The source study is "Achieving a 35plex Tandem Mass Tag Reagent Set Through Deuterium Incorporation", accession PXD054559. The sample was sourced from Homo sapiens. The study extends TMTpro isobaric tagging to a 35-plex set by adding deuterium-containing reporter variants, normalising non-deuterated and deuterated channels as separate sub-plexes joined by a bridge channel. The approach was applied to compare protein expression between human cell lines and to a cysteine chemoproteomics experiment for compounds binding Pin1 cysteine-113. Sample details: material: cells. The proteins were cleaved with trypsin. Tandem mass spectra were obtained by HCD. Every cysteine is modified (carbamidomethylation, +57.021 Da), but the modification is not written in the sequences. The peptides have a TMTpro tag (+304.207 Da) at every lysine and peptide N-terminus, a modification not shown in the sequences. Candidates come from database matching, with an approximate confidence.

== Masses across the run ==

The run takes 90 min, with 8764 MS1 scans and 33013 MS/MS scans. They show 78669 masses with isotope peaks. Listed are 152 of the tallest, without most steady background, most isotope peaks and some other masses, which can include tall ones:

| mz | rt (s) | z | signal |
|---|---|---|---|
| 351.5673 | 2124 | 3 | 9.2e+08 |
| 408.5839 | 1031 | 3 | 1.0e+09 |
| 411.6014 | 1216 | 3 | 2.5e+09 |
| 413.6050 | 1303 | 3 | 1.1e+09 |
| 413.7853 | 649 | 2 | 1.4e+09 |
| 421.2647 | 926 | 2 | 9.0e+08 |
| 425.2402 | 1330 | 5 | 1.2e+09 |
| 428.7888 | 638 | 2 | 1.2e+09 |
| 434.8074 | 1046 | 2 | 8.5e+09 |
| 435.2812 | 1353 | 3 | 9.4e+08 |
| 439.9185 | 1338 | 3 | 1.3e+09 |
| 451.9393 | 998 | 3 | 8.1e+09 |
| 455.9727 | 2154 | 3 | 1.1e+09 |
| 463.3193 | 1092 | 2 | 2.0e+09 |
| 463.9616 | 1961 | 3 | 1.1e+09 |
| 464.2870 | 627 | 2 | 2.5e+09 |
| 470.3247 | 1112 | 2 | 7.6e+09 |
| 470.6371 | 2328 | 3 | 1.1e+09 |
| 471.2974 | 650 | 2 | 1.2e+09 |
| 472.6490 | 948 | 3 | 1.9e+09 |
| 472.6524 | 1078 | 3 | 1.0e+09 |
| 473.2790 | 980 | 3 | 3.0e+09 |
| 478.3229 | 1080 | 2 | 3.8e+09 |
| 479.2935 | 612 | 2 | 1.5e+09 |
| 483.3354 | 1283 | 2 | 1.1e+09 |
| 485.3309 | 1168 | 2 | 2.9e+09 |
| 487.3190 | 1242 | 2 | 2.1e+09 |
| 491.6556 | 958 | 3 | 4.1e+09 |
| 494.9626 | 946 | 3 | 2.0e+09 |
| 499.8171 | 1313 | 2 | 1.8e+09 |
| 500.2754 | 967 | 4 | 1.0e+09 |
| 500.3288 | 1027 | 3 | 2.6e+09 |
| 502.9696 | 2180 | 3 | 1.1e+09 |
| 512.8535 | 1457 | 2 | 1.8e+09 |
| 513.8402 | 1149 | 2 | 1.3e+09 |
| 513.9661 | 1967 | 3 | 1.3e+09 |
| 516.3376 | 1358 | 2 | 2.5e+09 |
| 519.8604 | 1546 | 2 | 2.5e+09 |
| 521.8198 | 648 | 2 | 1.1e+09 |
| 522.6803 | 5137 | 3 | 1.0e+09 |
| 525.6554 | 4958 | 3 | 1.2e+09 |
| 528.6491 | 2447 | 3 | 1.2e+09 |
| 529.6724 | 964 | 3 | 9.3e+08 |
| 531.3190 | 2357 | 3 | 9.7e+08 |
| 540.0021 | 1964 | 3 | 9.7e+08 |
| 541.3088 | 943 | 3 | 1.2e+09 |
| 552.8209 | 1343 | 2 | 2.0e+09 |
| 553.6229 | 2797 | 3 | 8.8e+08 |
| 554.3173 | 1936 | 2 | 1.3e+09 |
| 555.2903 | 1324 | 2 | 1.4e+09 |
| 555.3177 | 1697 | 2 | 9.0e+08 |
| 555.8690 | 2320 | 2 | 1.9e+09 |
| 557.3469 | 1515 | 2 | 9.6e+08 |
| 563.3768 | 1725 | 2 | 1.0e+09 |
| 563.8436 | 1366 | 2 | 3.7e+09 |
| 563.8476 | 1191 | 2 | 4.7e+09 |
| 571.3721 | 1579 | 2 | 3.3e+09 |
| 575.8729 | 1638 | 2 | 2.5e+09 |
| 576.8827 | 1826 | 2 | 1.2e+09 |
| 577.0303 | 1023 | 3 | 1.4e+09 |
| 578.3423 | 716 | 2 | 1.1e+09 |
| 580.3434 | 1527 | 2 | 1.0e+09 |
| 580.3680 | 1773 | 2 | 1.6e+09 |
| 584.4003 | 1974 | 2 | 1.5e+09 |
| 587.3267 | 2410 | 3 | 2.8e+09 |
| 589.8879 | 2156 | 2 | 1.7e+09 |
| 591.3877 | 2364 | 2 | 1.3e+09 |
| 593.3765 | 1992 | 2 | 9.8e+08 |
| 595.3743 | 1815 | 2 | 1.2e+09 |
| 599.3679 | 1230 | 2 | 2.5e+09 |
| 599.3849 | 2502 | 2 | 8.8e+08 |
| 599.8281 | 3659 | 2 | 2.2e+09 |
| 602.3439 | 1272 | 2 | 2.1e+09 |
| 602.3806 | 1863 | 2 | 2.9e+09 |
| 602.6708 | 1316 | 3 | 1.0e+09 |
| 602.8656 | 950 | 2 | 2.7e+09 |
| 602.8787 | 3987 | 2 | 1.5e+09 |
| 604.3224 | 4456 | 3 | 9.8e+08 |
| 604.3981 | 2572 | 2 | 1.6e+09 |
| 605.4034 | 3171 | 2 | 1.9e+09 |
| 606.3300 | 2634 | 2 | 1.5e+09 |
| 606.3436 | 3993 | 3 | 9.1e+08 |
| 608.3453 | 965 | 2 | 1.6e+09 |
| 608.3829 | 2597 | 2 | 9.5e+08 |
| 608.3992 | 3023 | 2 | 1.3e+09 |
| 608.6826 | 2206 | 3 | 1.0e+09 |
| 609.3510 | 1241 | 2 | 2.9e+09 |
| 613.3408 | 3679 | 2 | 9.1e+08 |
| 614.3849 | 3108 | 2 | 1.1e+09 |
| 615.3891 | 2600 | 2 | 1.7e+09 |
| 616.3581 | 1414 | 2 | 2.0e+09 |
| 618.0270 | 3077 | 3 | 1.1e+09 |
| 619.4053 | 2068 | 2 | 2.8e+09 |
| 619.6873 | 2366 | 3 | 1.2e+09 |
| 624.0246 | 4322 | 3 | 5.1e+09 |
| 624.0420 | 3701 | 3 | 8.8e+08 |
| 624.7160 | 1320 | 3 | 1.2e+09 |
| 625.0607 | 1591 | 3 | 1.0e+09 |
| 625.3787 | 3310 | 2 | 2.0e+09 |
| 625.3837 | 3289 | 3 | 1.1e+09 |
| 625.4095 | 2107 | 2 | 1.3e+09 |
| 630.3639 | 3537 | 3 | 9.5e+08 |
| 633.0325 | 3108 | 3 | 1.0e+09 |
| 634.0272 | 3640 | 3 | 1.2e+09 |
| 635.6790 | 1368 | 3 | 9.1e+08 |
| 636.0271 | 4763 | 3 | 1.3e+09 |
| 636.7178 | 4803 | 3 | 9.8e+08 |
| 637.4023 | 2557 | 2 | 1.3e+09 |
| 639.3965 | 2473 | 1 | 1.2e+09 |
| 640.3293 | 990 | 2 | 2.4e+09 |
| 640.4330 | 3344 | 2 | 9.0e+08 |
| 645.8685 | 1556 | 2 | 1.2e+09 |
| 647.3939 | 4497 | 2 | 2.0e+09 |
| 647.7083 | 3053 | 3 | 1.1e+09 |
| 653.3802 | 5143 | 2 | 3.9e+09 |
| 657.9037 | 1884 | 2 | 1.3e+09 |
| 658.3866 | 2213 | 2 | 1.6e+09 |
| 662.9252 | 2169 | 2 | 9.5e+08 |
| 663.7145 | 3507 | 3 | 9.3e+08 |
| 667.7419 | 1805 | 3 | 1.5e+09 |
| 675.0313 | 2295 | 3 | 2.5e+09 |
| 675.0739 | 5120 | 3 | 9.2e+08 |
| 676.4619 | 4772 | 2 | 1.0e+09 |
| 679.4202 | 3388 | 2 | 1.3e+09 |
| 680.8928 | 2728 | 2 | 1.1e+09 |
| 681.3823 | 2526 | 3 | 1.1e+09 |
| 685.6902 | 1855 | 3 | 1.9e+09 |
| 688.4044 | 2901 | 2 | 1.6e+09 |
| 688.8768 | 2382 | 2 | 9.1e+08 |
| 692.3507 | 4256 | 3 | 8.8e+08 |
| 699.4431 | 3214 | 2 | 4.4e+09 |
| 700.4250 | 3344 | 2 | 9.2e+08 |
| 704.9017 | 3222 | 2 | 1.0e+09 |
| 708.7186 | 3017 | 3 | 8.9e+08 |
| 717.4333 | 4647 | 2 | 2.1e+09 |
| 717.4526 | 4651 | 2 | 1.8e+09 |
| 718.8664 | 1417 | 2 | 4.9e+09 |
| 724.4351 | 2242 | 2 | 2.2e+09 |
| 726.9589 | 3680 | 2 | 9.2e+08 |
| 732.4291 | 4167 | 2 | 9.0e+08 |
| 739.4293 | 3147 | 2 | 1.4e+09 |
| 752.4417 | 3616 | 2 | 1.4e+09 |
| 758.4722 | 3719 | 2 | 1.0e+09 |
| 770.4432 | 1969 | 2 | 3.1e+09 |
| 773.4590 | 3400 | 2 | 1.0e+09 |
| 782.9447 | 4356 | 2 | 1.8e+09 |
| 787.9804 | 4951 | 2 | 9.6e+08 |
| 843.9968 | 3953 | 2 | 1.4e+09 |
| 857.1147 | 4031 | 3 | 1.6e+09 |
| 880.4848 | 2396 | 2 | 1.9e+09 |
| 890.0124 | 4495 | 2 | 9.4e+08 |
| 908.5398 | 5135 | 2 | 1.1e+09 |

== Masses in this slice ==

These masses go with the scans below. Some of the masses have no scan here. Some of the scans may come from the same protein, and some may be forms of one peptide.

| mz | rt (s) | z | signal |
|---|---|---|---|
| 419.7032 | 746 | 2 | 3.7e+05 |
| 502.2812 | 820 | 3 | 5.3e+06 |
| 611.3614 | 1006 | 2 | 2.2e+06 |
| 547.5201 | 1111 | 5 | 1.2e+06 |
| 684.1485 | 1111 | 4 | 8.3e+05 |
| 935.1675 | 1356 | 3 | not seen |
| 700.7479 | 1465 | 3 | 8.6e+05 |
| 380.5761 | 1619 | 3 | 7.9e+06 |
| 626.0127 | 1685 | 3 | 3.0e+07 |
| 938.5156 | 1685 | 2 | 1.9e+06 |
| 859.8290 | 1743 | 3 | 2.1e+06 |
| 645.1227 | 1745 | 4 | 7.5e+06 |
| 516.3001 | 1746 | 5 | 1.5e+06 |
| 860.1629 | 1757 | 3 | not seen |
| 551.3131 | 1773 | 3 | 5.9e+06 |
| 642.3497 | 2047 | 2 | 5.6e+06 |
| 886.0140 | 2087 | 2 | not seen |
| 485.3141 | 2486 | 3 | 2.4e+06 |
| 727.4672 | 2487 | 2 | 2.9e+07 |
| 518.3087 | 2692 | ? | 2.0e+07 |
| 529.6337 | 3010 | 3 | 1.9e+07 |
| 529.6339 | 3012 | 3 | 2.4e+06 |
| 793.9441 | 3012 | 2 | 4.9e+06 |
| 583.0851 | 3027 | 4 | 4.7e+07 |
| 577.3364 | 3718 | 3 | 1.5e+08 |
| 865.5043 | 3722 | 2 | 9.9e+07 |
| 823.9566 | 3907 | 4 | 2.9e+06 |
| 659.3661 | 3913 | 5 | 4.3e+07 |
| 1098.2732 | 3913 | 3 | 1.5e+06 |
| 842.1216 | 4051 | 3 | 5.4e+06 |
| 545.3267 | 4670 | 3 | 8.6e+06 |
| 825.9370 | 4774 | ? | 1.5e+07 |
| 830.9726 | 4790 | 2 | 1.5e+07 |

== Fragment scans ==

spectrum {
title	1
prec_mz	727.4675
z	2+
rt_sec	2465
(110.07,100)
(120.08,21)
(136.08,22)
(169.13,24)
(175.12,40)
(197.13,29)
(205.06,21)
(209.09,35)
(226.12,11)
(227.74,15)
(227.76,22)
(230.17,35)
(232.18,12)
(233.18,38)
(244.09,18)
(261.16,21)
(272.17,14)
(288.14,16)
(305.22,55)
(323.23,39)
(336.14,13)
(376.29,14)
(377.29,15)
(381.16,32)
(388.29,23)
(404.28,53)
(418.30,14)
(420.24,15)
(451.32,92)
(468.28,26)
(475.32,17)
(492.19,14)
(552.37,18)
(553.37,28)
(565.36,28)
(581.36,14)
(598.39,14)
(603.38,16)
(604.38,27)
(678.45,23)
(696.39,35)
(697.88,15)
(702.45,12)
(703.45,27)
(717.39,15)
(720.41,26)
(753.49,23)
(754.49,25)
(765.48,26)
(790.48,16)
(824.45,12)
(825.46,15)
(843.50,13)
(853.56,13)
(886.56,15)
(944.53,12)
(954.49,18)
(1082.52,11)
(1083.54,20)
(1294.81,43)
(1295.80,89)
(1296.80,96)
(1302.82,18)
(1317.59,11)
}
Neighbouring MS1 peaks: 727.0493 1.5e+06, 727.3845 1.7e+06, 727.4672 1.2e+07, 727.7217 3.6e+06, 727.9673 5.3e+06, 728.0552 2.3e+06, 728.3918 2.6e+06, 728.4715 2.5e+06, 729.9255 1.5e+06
Shortlist:
1. VAQVSITK (probable, 90%)
From: Proepiregulin (EREG, O14944)
Peak identities: 451.32 y1+ +K | 552.37 y2+ +T | 404.28 b1+ +V | 475.32 b2+ +A | 603.38 b3+ +Q | 702.45 b4+ +V | 376.29 a1+ | 305.22 intact tag

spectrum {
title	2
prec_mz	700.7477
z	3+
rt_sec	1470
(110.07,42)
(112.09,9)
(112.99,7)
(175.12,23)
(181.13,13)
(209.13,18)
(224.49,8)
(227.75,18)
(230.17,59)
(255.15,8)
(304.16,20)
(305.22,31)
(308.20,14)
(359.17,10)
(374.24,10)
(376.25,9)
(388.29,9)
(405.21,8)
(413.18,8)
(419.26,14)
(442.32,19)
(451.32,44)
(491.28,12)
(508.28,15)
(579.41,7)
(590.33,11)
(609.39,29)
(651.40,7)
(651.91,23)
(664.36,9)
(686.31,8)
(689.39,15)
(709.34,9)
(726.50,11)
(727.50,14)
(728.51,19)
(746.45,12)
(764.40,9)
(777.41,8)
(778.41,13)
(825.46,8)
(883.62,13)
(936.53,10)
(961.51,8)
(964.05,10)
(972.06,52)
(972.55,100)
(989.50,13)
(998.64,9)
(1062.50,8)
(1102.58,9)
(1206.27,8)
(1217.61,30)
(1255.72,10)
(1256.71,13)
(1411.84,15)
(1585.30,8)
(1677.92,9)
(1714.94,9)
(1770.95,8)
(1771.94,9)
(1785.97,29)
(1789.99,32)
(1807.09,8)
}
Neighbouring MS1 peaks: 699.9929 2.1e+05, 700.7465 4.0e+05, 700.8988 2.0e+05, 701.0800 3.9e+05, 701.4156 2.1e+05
Shortlist:
1. NGGGVGGGELDKK (secure, 99%)
From: Zinc finger protein 703 (ZNF703, Q9H7S9)
Peak identities: 451.32 y1+ +K | 883.62 y2+ +K | 442.32 y2++ | 998.64 y3+ +D | 1411.84 y8+ | 419.26 b1+ +N | 590.33 b4+ +GGG | 689.39 b5+ +V | 989.50 b9+ | 1102.58 b10+ +L | 1217.61 b11+ +D | 825.46 b12++ +K | 961.51 a9+ | 305.22 intact tag

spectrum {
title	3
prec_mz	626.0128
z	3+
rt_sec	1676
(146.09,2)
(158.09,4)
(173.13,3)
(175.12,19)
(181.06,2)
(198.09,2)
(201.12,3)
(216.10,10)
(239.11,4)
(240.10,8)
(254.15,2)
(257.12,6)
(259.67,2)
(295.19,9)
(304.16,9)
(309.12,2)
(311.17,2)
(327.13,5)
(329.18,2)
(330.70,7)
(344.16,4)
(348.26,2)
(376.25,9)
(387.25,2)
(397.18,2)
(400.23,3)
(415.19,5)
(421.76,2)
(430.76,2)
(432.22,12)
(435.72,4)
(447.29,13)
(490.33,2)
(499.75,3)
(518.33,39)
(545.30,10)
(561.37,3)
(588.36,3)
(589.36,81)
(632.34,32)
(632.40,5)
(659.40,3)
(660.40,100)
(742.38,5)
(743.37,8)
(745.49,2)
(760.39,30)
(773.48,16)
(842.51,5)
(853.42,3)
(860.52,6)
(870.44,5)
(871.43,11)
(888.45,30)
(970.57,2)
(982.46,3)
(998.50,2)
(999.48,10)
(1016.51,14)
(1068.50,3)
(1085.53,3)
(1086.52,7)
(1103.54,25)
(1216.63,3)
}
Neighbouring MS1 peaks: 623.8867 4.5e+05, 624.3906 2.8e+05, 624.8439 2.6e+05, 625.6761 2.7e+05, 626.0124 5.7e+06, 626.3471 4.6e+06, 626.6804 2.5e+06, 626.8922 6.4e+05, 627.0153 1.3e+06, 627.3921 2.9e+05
Shortlist:
1. AAAAALSQQQSLQER (secure, 99%)
From: Splicing factor Cactin (CACTIN, Q8WUQ7)
Peak identities: 175.12 y1+ +R | 304.16 y2+ +E | 432.22 y3+ +Q | 545.30 y4+ +L | 632.34 y5+ +S | 760.39 y6+ +Q | 888.45 y7+ +Q | 1016.51 y8+ +Q | 1103.54 y9+ +S | 1216.63 y10+ +L | 376.25 b1+ +A | 447.29 b2+ +A | 518.33 b3+ +A | 589.36 b4+ +A | 660.40 b5+ +A | 773.48 b6+ +L | 860.52 b7+ +S | 158.09 y1-NH3+ | 415.19 y3-NH3+ | 742.38 y6-H2O+ | 743.37 y6-NH3+ | 870.44 y7-H2O+ | 871.43 y7-NH3+ | 435.72 y7-H2O++ | 998.50 y8-H2O+ | 999.48 y8-NH3+ | 499.75 y8-H2O++ | 1085.53 y9-H2O+ | 1086.52 y9-NH3+ | 842.51 b7-H2O+ | 970.57 b8-H2O+ | 348.26 a1+ | 490.33 a3+ | 561.37 a4+ | 632.40 a5+ | 745.49 a6+ | 173.13 int LS-CO | 198.09 int SQ-H2O | 201.12 int LS | 216.10 int SQ | 257.12 int QQ | 311.17 int LSQ-H2O | 329.18 int LSQ | 344.16 int SQQ

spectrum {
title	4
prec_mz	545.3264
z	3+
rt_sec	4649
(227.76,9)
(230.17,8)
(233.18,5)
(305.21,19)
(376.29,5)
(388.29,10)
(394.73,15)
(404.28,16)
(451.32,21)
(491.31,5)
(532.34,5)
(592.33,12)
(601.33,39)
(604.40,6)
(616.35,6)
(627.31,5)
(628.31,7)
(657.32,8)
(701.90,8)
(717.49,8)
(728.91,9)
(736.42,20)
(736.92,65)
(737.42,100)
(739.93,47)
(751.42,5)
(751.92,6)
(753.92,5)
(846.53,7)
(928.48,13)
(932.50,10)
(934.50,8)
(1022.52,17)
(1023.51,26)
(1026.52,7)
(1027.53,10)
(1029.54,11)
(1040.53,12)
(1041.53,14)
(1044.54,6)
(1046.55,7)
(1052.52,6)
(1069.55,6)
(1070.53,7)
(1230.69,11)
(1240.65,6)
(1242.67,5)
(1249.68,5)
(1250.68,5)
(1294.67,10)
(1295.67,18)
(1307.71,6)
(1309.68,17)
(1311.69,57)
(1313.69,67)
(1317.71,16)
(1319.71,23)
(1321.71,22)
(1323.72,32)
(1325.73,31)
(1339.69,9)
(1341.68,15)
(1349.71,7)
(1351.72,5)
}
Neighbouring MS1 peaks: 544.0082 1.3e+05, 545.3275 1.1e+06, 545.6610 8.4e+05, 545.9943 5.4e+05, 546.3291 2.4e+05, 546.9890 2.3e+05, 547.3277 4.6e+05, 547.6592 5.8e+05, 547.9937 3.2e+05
Shortlist:
1. VSILESLDK with a sodium ion in place of a proton (+21.982 Da) (unlocalised) (uncertain, 40%)
From: cAMP-dependent protein kinase type I-alpha regulatory subunit (PRKAR1A, P10644), if the peptide is right
Peak identities: 451.32 y1+ +K | 394.73 y4++ +SLD[Cation:Na] | 1230.69 y8+ | 404.28 b1+ +V | 491.31 b2+ +S | 604.40 b3+ +I | 717.49 b4+ +L | 846.53 b5+ +E | 376.29 a1+ | 305.21 intact tag

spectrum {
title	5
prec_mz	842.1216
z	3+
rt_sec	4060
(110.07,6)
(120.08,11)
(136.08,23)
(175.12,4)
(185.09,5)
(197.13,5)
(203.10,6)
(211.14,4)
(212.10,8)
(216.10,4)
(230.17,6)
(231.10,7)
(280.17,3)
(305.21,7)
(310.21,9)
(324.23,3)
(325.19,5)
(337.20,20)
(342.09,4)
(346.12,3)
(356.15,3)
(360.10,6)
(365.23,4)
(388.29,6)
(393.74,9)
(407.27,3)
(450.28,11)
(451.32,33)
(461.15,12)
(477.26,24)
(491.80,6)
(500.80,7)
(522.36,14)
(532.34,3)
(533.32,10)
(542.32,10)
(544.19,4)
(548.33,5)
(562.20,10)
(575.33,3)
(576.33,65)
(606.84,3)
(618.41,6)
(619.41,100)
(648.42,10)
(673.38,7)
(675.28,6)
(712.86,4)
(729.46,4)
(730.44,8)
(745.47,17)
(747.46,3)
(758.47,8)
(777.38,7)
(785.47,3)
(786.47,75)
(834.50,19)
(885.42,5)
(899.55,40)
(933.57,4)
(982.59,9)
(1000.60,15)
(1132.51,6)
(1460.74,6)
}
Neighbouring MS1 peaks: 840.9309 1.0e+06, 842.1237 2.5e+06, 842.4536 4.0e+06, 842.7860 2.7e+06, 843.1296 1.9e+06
Shortlist:
1. GDVPILTTEDDMVSQPAK (secure, 99%)
From: Metaxin-3 (MTX3, Q5HYI7)
Peak identities: 451.32 y1+ +K | 522.36 y2+ +A | 619.41 y3+ +P | 310.21 y3++ | 747.46 y4+ +Q | 834.50 y5+ +S | 933.57 y6+ +V | 477.26 b2+ +GD | 576.33 b3+ +V | 673.38 b4+ +P | 786.47 b5+ +I | 899.55 b6+ +L | 1000.60 b7+ +T | 1460.74 b11+ | 729.46 y4-H2O+ | 730.44 y4-NH3+ | 982.59 b7-H2O+ | 548.33 a3+ | 758.47 a5+ | 185.09 int TT-H2O | 197.13 int VP | 203.10 int TT | 211.14 int PI | 216.10 int SQ | 231.10 int TE | 324.23 int PIL | 342.09 int EDD-H2O | 346.12 int TED | 360.10 int EDD | 461.15 int TEDD | 305.21 intact tag

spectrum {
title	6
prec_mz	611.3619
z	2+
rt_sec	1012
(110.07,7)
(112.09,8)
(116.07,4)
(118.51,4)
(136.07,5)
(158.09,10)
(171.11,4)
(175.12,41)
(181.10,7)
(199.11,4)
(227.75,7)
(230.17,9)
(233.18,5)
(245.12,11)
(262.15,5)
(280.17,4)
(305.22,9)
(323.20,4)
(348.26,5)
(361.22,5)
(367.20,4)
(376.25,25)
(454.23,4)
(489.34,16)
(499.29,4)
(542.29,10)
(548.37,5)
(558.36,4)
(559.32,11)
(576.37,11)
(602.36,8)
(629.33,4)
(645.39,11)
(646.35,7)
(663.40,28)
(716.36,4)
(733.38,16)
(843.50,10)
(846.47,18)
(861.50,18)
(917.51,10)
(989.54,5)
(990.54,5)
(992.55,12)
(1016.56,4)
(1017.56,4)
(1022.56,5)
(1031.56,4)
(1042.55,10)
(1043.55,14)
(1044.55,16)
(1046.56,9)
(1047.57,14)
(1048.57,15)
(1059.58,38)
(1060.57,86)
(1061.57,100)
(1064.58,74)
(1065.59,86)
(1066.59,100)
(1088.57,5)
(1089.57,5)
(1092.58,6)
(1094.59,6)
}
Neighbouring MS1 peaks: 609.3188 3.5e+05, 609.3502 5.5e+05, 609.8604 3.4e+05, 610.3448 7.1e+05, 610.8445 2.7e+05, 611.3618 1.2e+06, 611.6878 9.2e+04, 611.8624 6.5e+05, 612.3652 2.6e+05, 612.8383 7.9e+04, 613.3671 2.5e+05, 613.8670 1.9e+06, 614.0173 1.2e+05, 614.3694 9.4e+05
Shortlist:
1. AISSPTVSR (secure, 99%)
From: Tubulin polymerization-promoting protein (TPPP, O94811)
Peak identities: 175.12 y1+ +R | 262.15 y2+ +S | 361.22 y3+ +V | 559.32 y5+ +PT | 280.17 y5++ | 646.35 y6+ +S | 733.38 y7+ +S | 367.20 y7++ | 846.47 y8+ +I | 376.25 b1+ +A | 489.34 b2+ +I | 576.37 b3+ +S | 663.40 b4+ +S | 861.50 b6+ +PT | 158.09 y1-NH3+ | 245.12 y2-NH3+ | 542.29 y5-NH3+ | 629.33 y6-NH3+ | 716.36 y7-NH3+ | 558.36 b3-H2O+ | 645.39 b4-H2O+ | 843.50 b6-H2O+ | 348.26 a1+ | 548.37 a3+ | 602.36 precursor-H2O++ | 112.09 Imm-R-NH3 | 305.22 intact tag

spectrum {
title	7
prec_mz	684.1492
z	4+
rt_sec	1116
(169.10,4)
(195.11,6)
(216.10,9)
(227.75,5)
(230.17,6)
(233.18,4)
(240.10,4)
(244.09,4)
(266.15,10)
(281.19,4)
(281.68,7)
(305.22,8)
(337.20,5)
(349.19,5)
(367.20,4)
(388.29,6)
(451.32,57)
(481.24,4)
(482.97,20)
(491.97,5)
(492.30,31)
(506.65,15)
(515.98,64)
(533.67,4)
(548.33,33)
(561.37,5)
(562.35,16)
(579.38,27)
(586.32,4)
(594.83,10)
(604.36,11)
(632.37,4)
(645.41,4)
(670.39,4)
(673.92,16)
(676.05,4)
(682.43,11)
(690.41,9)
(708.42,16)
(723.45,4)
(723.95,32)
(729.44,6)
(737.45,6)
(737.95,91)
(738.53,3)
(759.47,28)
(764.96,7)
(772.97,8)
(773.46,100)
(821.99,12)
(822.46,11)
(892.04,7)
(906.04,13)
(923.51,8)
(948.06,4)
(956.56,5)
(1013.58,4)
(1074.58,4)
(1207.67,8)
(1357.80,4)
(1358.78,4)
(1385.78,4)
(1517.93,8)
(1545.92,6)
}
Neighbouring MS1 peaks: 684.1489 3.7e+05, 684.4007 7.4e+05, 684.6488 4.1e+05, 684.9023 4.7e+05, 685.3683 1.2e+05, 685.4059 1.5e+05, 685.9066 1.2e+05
Shortlist:
1. RKPPAMGQAPPATNEQK (secure, 99%)
From: Serine/threonine-protein kinase tousled-like 2 (TLK2, Q86UE8)
Peak identities: 451.32 y1+ +K | 579.38 y2+ +Q | 708.42 y3+ +E | 822.46 y4+ +N | 923.51 y5+ +T | 594.83 y8++ +PPA | 645.41 b6++ | 673.92 b7++ +G | 737.95 b8++ +Q | 492.30 b8+++ | 1545.92 b9+ +A | 773.46 b9++ | 515.98 b9+++ | 821.99 b10++ +P | 548.33 b10+++ | 906.04 b12++ +PA | 604.36 b12+++ | 956.56 b13++ +T | 1013.58 b14++ +N | 676.05 b14+++ | 561.37 y2-H2O+ | 562.35 y2-NH3+ | 281.68 y2-NH3++ | 690.41 y3-H2O+ | 1074.58 y7-NH3+ | 586.32 y8-NH3++ | 729.44 b8-NH3++ | 764.96 b9-NH3++ | 1517.93 a9+ | 169.10 int PA | 195.11 int PP | 216.10 int TN | 244.09 int NE | 266.15 int PPA | 367.20 int PPAT | 481.24 int PPATN | 305.22 intact tag

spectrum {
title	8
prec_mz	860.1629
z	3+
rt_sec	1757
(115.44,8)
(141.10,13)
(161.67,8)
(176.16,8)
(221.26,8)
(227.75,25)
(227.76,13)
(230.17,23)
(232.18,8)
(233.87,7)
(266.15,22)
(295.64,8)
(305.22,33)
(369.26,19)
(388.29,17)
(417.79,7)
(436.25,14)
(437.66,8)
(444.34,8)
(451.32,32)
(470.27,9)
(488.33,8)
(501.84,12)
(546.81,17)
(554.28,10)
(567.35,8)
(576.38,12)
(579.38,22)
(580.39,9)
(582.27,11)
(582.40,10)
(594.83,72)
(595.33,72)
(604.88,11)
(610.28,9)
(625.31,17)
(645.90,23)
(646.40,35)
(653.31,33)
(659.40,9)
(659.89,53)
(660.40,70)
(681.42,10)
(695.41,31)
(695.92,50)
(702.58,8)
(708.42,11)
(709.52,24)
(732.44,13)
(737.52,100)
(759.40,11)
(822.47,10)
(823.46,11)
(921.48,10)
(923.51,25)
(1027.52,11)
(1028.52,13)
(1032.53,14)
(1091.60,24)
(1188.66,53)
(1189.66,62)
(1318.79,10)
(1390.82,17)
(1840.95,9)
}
Shortlist:
1. KPPAMGQAPPATNEQK picked at isotope +1 (secure, 99%)
From: Serine/threonine-protein kinase tousled-like 2 (TLK2, Q86UE8)
Peak identities: 451.32 y1+ +K | 579.38 y2+ +Q | 708.42 y3+ +E | 822.47 y4+ +N | 923.51 y5+ +T | 1091.60 y7+ +PA | 1188.66 y8+ +P | 594.83 y8++ | 1840.95 y15+ | 737.52 b1+ +K | 369.26 b1++ | 417.79 b2++ +P | 501.84 b4++ +PA | 567.35 b5++ +M | 1318.79 b7+ +GQ | 659.89 b7++ | 695.41 b8++ +A | 709.52 a1+ | 266.15 int PPA | 582.27 int PPAMGQ | 610.28 int PPATNE | 305.22 intact tag | 595.33 y8++ M+1 | 660.40 b7++ M+1 | 695.92 b8++ M+1 | 1189.66 y8+ M+1

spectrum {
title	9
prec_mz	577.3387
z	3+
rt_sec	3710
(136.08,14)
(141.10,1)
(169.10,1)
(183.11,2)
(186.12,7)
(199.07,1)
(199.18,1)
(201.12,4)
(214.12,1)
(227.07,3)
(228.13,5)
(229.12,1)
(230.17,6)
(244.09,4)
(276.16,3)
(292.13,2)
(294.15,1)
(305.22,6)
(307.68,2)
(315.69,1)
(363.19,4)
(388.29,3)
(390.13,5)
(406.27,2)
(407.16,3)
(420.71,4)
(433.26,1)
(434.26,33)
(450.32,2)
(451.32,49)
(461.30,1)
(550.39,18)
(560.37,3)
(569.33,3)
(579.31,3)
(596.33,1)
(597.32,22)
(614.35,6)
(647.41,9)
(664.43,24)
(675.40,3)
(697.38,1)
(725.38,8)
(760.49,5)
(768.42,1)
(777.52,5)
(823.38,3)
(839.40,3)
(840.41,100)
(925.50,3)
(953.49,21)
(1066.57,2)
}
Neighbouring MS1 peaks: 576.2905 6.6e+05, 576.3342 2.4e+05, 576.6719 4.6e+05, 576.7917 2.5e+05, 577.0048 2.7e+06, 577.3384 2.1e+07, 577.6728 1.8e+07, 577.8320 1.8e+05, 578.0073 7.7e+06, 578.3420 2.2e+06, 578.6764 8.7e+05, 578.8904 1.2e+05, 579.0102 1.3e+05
Shortlist:
1. EYQDLLNVK (secure, 99%)
From: Vimentin (VIM, P08670) (or a close relative)
Peak identities: 451.32 y1+ +K | 550.39 y2+ +V | 664.43 y3+ +N | 777.52 y4+ +L | 434.26 b1+ +E | 597.32 b2+ +Y | 725.38 b3+ +Q | 840.41 b4+ +D | 953.49 b5+ +L | 1066.57 b6+ +L | 647.41 y3-NH3+ | 760.49 y4-NH3+ | 579.31 b2-H2O+ | 823.38 b4-NH3+ | 406.27 a1+ | 569.33 a2+ | 697.38 a3+ | 925.50 a5+ | 186.12 int NV-CO | 201.12 int DL-CO | 214.12 int NV | 228.13 int LN | 229.12 int DL | 244.09 int QD | 292.13 int YQ | 407.16 int YQD | 136.08 Imm-Y | 305.22 intact tag

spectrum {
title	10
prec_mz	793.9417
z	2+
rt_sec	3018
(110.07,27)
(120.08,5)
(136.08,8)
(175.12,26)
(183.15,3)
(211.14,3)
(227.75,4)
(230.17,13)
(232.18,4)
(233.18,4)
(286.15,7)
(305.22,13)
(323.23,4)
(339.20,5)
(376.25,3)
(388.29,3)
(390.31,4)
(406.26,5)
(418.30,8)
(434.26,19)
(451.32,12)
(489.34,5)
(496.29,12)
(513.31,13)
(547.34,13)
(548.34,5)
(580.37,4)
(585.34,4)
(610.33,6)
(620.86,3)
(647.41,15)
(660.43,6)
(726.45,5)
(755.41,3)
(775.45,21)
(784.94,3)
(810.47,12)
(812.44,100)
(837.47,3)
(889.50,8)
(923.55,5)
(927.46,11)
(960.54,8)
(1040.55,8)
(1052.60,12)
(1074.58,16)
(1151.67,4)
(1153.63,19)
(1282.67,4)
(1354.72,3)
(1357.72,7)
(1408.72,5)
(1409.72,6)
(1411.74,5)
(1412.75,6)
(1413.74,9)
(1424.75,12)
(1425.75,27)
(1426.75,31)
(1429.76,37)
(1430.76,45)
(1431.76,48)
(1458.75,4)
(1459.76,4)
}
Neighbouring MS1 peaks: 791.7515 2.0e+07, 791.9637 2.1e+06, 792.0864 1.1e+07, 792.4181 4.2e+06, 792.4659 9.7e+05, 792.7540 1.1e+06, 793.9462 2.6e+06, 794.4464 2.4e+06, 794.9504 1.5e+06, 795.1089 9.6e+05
Shortlist:
1. ELLDGGANPLQR (probable, 90%)
From: Mitochondrial disaggregase (CLPB, Q9H078)
Peak identities: 175.12 y1+ +R | 513.31 y4+ +PLQ | 755.41 y7+ +GAN | 812.44 y8+ +G | 927.46 y9+ +D | 1040.55 y10+ +L | 1153.63 y11+ +L | 434.26 b1+ +E | 547.34 b2+ +L | 660.43 b3+ +L | 775.45 b4+ +D | 889.50 b6+ +GG | 960.54 b7+ +A | 1074.58 b8+ +N | 286.15 y2-NH3+ | 496.29 y4-NH3+ | 610.33 y5-NH3+ | 406.26 a1+ | 784.94 precursor-H2O++ | 183.15 int PL-CO | 211.14 int PL | 339.20 int PLQ | 305.22 intact tag

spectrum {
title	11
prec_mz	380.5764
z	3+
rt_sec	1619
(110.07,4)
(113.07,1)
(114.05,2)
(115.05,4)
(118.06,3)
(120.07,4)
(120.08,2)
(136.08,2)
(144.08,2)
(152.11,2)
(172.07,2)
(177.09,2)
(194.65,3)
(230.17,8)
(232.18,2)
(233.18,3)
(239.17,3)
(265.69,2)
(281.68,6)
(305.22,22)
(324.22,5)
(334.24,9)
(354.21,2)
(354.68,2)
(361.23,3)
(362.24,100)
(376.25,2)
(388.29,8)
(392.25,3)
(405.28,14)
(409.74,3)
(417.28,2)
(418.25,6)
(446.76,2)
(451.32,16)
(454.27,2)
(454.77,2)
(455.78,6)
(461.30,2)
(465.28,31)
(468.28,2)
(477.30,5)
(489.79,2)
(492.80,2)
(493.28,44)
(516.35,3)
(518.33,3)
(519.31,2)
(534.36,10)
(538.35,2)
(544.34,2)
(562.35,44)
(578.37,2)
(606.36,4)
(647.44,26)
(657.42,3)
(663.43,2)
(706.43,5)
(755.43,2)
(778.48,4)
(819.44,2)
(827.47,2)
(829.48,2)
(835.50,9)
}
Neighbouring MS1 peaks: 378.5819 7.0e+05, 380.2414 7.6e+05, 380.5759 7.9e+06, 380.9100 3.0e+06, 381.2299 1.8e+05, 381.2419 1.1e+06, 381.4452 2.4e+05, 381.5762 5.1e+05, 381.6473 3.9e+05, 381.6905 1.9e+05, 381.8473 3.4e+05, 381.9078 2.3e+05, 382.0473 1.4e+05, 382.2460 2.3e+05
Shortlist: not identified

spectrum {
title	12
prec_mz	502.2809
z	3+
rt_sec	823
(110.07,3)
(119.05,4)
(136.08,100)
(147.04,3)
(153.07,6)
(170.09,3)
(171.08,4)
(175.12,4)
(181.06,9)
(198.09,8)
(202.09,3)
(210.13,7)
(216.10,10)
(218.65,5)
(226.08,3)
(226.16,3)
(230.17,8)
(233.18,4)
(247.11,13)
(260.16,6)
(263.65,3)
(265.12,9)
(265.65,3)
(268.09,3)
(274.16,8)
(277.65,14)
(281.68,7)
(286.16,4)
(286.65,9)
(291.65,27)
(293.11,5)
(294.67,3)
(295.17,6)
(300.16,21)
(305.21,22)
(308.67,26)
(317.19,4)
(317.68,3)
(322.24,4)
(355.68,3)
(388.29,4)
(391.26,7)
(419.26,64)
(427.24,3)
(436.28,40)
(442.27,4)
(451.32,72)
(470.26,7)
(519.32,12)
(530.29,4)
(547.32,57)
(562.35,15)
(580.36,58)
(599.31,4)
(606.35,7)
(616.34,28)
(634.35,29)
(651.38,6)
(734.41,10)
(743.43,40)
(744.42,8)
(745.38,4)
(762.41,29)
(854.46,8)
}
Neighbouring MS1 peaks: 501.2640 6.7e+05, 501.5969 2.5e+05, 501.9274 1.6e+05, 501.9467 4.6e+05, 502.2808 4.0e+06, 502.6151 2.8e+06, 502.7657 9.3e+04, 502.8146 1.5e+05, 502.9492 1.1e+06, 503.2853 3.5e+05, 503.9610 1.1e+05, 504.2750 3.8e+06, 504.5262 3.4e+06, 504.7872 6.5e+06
Shortlist:
1. NQSQYEK (secure, 99%)
From: Kinesin-like protein KIF21A (KIF21A, Q7Z4S6)
Peak identities: 451.32 y1+ +K | 226.16 y1++ | 580.36 y2+ +E | 743.43 y3+ +Y | 419.26 b1+ +N | 547.32 b2+ +Q | 634.35 b3+ +S | 762.41 b4+ +Q | 562.35 y2-H2O+ | 281.68 y2-H2O++ | 854.46 y4-NH3+ | 427.24 y4-H2O++ | 530.29 b2-NH3+ | 616.34 b3-H2O+ | 745.38 b4-NH3+ | 391.26 a1+ | 519.32 a2+ | 606.35 a3+ | 734.41 a4+ | 198.09 int QS-H2O | 216.10 int QS | 265.12 int YE-CO | 293.11 int YE | 136.08 Imm-Y | 305.21 intact tag

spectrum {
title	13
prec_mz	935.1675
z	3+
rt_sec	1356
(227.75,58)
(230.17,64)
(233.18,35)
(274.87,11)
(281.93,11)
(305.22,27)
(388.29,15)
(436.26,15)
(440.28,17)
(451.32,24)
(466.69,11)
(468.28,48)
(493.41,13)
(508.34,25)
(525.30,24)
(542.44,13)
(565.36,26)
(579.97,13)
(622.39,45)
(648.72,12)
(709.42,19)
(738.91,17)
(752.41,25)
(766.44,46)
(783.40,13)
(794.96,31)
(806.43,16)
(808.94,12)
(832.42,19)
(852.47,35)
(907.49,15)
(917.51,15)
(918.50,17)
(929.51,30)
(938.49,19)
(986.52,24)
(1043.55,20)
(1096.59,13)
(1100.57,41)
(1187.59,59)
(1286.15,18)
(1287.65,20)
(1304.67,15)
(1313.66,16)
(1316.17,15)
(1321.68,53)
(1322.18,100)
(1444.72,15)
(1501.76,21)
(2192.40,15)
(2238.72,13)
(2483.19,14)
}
Shortlist:
1. YGSGGGSKGGSISGGGYGSGGGK (secure, 99%)
From: Keratin, type II cytoskeletal 2 epidermal (KRT2, P35908) (or a close relative), a common contaminant
Peak identities: 451.32 y1+ +K | 508.34 y2+ +G | 565.36 y3+ +G | 622.39 y4+ +G | 709.42 y5+ +S | 766.44 y6+ +G | 929.51 y7+ +Y | 986.52 y8+ +G | 1043.55 y9+ +G | 1100.57 y10+ +G | 1187.59 y11+ +S | 1501.76 y15+ | 1096.59 y20++ | 468.28 b1+ +Y | 525.30 b2+ +G | 783.40 b6+ | 752.41 b11++ | 852.47 b13++ +IS | 440.28 a1+ | 305.22 intact tag

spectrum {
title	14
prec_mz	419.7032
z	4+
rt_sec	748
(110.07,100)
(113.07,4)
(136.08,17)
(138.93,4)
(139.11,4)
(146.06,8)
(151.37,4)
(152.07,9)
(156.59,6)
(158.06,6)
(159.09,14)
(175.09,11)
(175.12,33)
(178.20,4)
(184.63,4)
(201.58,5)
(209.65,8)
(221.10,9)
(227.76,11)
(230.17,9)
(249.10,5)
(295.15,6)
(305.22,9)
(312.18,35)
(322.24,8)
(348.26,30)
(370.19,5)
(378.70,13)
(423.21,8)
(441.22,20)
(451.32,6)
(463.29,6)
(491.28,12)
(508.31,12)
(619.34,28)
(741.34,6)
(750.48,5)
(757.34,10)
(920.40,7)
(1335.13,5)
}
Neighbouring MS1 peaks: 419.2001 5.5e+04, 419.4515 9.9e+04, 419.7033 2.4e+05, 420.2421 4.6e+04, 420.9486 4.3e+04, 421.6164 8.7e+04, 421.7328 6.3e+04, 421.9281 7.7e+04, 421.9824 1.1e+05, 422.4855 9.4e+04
Shortlist: no reliable match

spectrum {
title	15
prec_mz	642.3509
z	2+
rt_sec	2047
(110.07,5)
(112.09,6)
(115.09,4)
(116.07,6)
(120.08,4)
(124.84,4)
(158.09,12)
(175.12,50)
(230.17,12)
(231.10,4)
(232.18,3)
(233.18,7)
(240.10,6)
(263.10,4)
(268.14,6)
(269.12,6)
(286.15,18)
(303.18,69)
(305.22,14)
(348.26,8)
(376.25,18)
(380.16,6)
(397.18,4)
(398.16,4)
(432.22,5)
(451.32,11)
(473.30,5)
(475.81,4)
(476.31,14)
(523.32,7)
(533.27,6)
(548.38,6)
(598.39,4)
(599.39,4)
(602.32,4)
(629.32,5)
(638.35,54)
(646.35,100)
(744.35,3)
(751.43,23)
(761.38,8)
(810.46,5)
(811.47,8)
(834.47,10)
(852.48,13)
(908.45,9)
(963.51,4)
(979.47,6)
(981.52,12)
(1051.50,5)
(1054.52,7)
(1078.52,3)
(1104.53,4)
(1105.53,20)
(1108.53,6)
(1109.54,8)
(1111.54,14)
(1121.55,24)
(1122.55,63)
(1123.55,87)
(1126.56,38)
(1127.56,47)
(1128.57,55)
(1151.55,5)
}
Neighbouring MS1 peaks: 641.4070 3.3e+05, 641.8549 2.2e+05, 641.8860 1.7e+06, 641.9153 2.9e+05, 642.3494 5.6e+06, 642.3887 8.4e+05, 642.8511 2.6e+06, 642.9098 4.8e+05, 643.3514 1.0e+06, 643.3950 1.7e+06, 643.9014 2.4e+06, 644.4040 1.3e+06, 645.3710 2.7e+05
Shortlist:
1. AFDLTEQR (secure, 99%)
From: Serine/threonine-protein kinase tousled-like 2 (TLK2, Q86UE8)
Peak identities: 175.12 y1+ +R | 303.18 y2+ +Q | 432.22 y3+ +E | 533.27 y4+ +T | 646.35 y5+ +L | 761.38 y6+ +D | 908.45 y7+ +F | 376.25 b1+ +A | 523.32 b2+ +F | 638.35 b3+ +D | 751.43 b4+ +L | 852.48 b5+ +T | 981.52 b6+ +E | 158.09 y1-NH3+ | 286.15 y2-NH3+ | 629.32 y5-NH3+ | 744.35 y6-NH3+ | 834.47 b5-H2O+ | 963.51 b6-H2O+ | 348.26 a1+ | 231.10 int TE | 263.10 int FD | 112.09 Imm-R-NH3 | 120.08 Imm-F | 305.22 intact tag

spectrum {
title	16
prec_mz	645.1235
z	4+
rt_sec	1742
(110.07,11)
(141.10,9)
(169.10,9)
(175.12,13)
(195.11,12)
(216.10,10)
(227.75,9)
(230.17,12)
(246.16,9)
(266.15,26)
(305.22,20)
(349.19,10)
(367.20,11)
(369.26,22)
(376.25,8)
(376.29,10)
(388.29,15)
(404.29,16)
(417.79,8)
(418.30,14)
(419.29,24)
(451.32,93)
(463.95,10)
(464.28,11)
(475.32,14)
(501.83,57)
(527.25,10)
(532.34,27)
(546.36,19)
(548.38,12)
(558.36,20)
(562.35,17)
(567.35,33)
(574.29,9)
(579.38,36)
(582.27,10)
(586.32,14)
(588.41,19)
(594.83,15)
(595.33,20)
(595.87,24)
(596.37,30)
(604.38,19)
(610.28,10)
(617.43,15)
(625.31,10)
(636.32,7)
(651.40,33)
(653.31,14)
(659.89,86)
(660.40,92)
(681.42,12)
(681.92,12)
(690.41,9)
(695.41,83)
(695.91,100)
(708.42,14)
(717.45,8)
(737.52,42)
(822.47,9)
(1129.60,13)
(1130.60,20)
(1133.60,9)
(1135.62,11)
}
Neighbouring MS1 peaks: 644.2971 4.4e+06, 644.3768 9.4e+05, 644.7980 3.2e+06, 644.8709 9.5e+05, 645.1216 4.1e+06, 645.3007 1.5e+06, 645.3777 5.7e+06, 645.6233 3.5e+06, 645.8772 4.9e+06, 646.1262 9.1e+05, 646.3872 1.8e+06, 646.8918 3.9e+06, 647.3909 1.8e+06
Against scan 7, the neutral mass is about 156.10 Da lighter. Recurring here: scan 7's y1+, y2+, y3+, y4+ and y8++. Shifted by that mass, divided by the ion's charge: that scan's b6++ to 567.35 (b5++ here), b7++ to 595.87 (b6++ here), b8++ to 659.89 (b7++ here), b9++ to 695.41 (b8++ here).
Shortlist:
1. KPPAMGQAPPATNEQK (secure, 99%)
From: Serine/threonine-protein kinase tousled-like 2 (TLK2, Q86UE8)
Peak identities: 451.32 y1+ +K | 579.38 y2+ +Q | 708.42 y3+ +E | 822.47 y4+ +N | 594.83 y8++ | 737.52 b1+ +K | 369.26 b1++ | 417.79 b2++ +P | 501.83 b4++ +PA | 567.35 b5++ +M | 595.87 b6++ +G | 659.89 b7++ +Q | 695.41 b8++ +A | 562.35 y2-NH3+ | 690.41 y3-H2O+ | 586.32 y8-NH3++ | 141.10 int PA-CO | 169.10 int PA | 195.11 int PP | 216.10 int TN | 266.15 int PPA | 367.20 int PPAT | 582.27 int PPAMGQ | 610.28 int PPATNE | 305.22 intact tag | 595.33 y8++ M+1 | 596.37 b6++ M+1 | 660.40 b7++ M+1 | 695.91 b8++ M+1

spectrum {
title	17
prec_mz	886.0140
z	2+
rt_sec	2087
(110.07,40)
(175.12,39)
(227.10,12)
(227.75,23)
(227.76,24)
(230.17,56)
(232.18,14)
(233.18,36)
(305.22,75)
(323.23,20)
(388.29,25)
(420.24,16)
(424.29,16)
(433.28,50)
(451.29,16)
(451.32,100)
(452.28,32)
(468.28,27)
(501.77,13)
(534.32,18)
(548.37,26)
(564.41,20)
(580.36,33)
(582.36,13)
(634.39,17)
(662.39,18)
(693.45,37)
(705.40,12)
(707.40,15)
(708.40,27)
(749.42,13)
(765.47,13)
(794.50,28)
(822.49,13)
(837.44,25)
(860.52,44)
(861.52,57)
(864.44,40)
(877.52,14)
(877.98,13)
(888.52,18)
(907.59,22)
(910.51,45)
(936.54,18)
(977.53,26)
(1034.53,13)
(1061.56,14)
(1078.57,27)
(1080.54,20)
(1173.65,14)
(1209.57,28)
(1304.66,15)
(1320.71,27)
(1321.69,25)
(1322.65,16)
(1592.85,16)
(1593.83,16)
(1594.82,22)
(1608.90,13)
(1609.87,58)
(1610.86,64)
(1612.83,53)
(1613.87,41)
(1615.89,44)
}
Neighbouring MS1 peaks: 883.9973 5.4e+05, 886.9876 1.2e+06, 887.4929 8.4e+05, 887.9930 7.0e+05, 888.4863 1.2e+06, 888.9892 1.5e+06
Shortlist:
1. QTQSDLTIEK (secure, 99%)
From: Serine/threonine-protein kinase tousled-like 2 (TLK2, Q86UE8)
Peak identities: 451.32 y1+ +K | 580.36 y2+ +E | 693.45 y3+ +I | 794.50 y4+ +T | 907.59 y5+ +L | 433.28 b1+ +Q | 534.32 b2+ +T | 662.39 b3+ +Q | 749.42 b4+ +S | 864.44 b5+ +D | 977.53 b6+ +L | 1078.57 b7+ +T | 1320.71 b9+ +IE | 1061.56 b7-NH3+ | 1173.65 b8-H2O+ | 634.39 a3+ | 305.22 intact tag
Probable co-eluting peptide: FQQENEELK, 2+, precursor 886.99. Ions: 564.41 y2+ | 708.40 b3+ | 837.44 b4+ | 936.54 y5+ | 1080.54 b6+ | 1209.57 b7+

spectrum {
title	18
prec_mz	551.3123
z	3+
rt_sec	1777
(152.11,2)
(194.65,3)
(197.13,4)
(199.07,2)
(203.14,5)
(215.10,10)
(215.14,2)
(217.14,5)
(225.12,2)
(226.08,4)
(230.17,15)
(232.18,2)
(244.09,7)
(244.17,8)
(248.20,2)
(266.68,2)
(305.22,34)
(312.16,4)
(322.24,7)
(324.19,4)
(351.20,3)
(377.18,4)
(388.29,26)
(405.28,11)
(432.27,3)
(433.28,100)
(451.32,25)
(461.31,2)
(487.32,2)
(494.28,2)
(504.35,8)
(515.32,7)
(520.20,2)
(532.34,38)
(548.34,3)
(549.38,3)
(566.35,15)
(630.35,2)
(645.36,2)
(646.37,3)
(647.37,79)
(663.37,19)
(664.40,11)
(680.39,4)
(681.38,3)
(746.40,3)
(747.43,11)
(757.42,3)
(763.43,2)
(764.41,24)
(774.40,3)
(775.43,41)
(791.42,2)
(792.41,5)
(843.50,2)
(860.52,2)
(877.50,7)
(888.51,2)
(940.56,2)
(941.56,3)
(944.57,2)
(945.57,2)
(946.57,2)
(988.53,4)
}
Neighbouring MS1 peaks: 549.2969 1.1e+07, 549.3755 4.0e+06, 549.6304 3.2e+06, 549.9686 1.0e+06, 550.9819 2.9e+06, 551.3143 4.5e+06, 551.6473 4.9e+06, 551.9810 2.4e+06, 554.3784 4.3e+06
Shortlist:
1. QVDQLTN[Ammonia-loss]DK (favoured, 75%)
From: Vimentin (VIM, P08670), if the peptide is right
Peak identities: 451.32 y1+ +K | 566.35 y2+ +D | 663.37 y3+ +N[Ammonia-loss] | 764.41 y4+ +T | 877.50 y5+ +L | 433.28 b1+ +Q | 532.34 b2+ +V | 647.37 b3+ +D | 775.43 b4+ +Q | 888.51 b5+ +L | 548.34 y2-H2O+ | 645.36 y3-H2O+ | 746.40 y4-H2O+ | 988.53 y6-NH3+ | 494.28 y6-H2O++ | 515.32 b2-NH3+ | 630.35 b3-NH3+ | 757.42 b4-H2O+ | 405.28 a1+ | 504.35 a2+ | 747.43 a4+ | 860.52 a5+ | 197.13 int LT-H2O | 199.07 int TN[Ammonia-loss] | 215.10 int VD | 215.14 int LT | 244.09 int DQ | 312.16 int LTN[Ammonia-loss] | 305.22 intact tag

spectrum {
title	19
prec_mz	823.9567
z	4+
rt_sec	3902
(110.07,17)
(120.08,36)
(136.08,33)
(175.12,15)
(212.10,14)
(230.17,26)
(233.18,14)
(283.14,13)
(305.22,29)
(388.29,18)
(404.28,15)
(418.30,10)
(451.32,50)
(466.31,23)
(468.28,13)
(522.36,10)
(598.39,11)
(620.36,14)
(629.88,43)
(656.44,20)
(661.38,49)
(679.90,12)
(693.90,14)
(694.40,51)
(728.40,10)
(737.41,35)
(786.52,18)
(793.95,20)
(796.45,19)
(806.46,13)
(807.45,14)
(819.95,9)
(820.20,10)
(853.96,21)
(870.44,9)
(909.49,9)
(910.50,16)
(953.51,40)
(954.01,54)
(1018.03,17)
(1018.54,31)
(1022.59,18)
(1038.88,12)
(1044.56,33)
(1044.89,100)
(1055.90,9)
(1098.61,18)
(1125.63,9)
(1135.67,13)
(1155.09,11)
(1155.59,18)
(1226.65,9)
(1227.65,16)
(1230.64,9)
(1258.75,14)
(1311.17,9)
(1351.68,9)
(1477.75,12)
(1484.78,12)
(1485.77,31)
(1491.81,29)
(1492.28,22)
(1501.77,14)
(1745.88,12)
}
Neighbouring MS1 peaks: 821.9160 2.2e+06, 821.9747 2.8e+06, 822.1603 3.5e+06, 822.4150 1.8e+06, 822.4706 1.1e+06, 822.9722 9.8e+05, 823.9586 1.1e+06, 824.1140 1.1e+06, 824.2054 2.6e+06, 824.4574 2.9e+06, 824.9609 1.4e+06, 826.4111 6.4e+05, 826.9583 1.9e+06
Shortlist:
1. VLRPPGGGSNFSLGFDEPTEQPVRK (probable, 90%)
From: Jupiter microtubule associated homolog 1 (JPT1, Q9UK76)
Peak identities: 451.32 y1+ +K | 466.31 y5++ | 1258.75 y8+ +PTE | 629.88 y8++ | 694.40 y9++ +E | 853.96 y12++ +GFD | 910.50 y13++ +L | 954.01 y14++ +S | 404.28 b1+ +V | 620.36 b10++ | 693.90 b11++ +F | 737.41 b12++ +S | 793.95 b13++ +L | 953.51 b16++ +GFD | 1018.03 b17++ +E | 786.52 y4-NH3+ | 1018.54 y15-H2O++ | 656.44 b3-NH3+ | 728.40 b12-H2O++ | 212.10 int PGG | 120.08 Imm-F | 305.22 intact tag

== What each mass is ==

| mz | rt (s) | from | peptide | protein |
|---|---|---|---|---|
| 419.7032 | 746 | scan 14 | unknown | - |
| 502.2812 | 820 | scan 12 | NQSQYEK | KIF21A |
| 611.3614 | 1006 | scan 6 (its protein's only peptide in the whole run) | AISSPTVSR | TPPP (rests on one peptide) |
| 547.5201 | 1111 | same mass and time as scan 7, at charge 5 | RKPPAMGQAPPATNEQK | TLK2 |
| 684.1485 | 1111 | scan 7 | RKPPAMGQAPPATNEQK | TLK2 |
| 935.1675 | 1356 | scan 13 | YGSGGGSKGGSISGGGYGSGGGK | KRT2 (or a close relative), a contaminant |
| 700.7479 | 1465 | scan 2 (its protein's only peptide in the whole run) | NGGGVGGGELDKK | ZNF703 (rests on one peptide) |
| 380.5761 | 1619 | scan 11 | unknown | - |
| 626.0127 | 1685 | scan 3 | AAAAALSQQQSLQER | CACTIN |
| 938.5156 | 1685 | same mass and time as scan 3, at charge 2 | AAAAALSQQQSLQER | CACTIN |
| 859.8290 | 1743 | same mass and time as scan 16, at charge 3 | KPPAMGQAPPATNEQK | TLK2 |
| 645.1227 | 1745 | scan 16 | KPPAMGQAPPATNEQK | TLK2 |
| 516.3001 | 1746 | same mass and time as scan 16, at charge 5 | KPPAMGQAPPATNEQK | TLK2 |
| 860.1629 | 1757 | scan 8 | KPPAMGQAPPATNEQK picked at isotope +1 | TLK2 |
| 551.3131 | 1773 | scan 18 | QVDQLTN[Ammonia-loss]DK (uncertain) | VIM, if the peptide is right |
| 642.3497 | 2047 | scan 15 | AFDLTEQR | TLK2 |
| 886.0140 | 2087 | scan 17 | QTQSDLTIEK | TLK2 |
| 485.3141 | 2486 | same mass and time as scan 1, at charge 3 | VAQVSITK | EREG |
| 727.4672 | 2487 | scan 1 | VAQVSITK | EREG |
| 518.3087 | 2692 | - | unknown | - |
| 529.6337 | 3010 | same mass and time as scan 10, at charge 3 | ELLDGGANPLQR | CLPB |
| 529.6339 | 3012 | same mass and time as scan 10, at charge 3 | ELLDGGANPLQR | CLPB |
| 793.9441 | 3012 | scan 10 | ELLDGGANPLQR | CLPB |
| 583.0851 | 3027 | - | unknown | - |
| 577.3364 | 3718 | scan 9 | EYQDLLNVK | VIM (or a close relative) |
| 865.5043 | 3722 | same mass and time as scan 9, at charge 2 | EYQDLLNVK | VIM (or a close relative) |
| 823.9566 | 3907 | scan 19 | VLRPPGGGSNFSLGFDEPTEQPVRK | JPT1 |
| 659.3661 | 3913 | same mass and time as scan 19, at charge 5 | VLRPPGGGSNFSLGFDEPTEQPVRK | JPT1 |
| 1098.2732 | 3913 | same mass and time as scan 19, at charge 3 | VLRPPGGGSNFSLGFDEPTEQPVRK | JPT1 |
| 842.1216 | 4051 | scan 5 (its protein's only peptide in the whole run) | GDVPILTTEDDMVSQPAK | MTX3 (rests on one peptide) |
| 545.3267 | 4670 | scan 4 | VSILESLDK with a sodium ion in place of a proton (+21.982 Da) (unlocalised) (only a guess) | PRKAR1A, if the peptide is right |
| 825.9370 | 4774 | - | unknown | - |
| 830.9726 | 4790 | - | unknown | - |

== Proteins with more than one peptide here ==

- Scans 7, 8, 15, 16 and 17: 4 peptides of Serine/threonine-protein kinase tousled-like 2 (TLK2, Q86UE8). These scans cover residues 207-216, 345-361 and 479-486 of its 772 residues.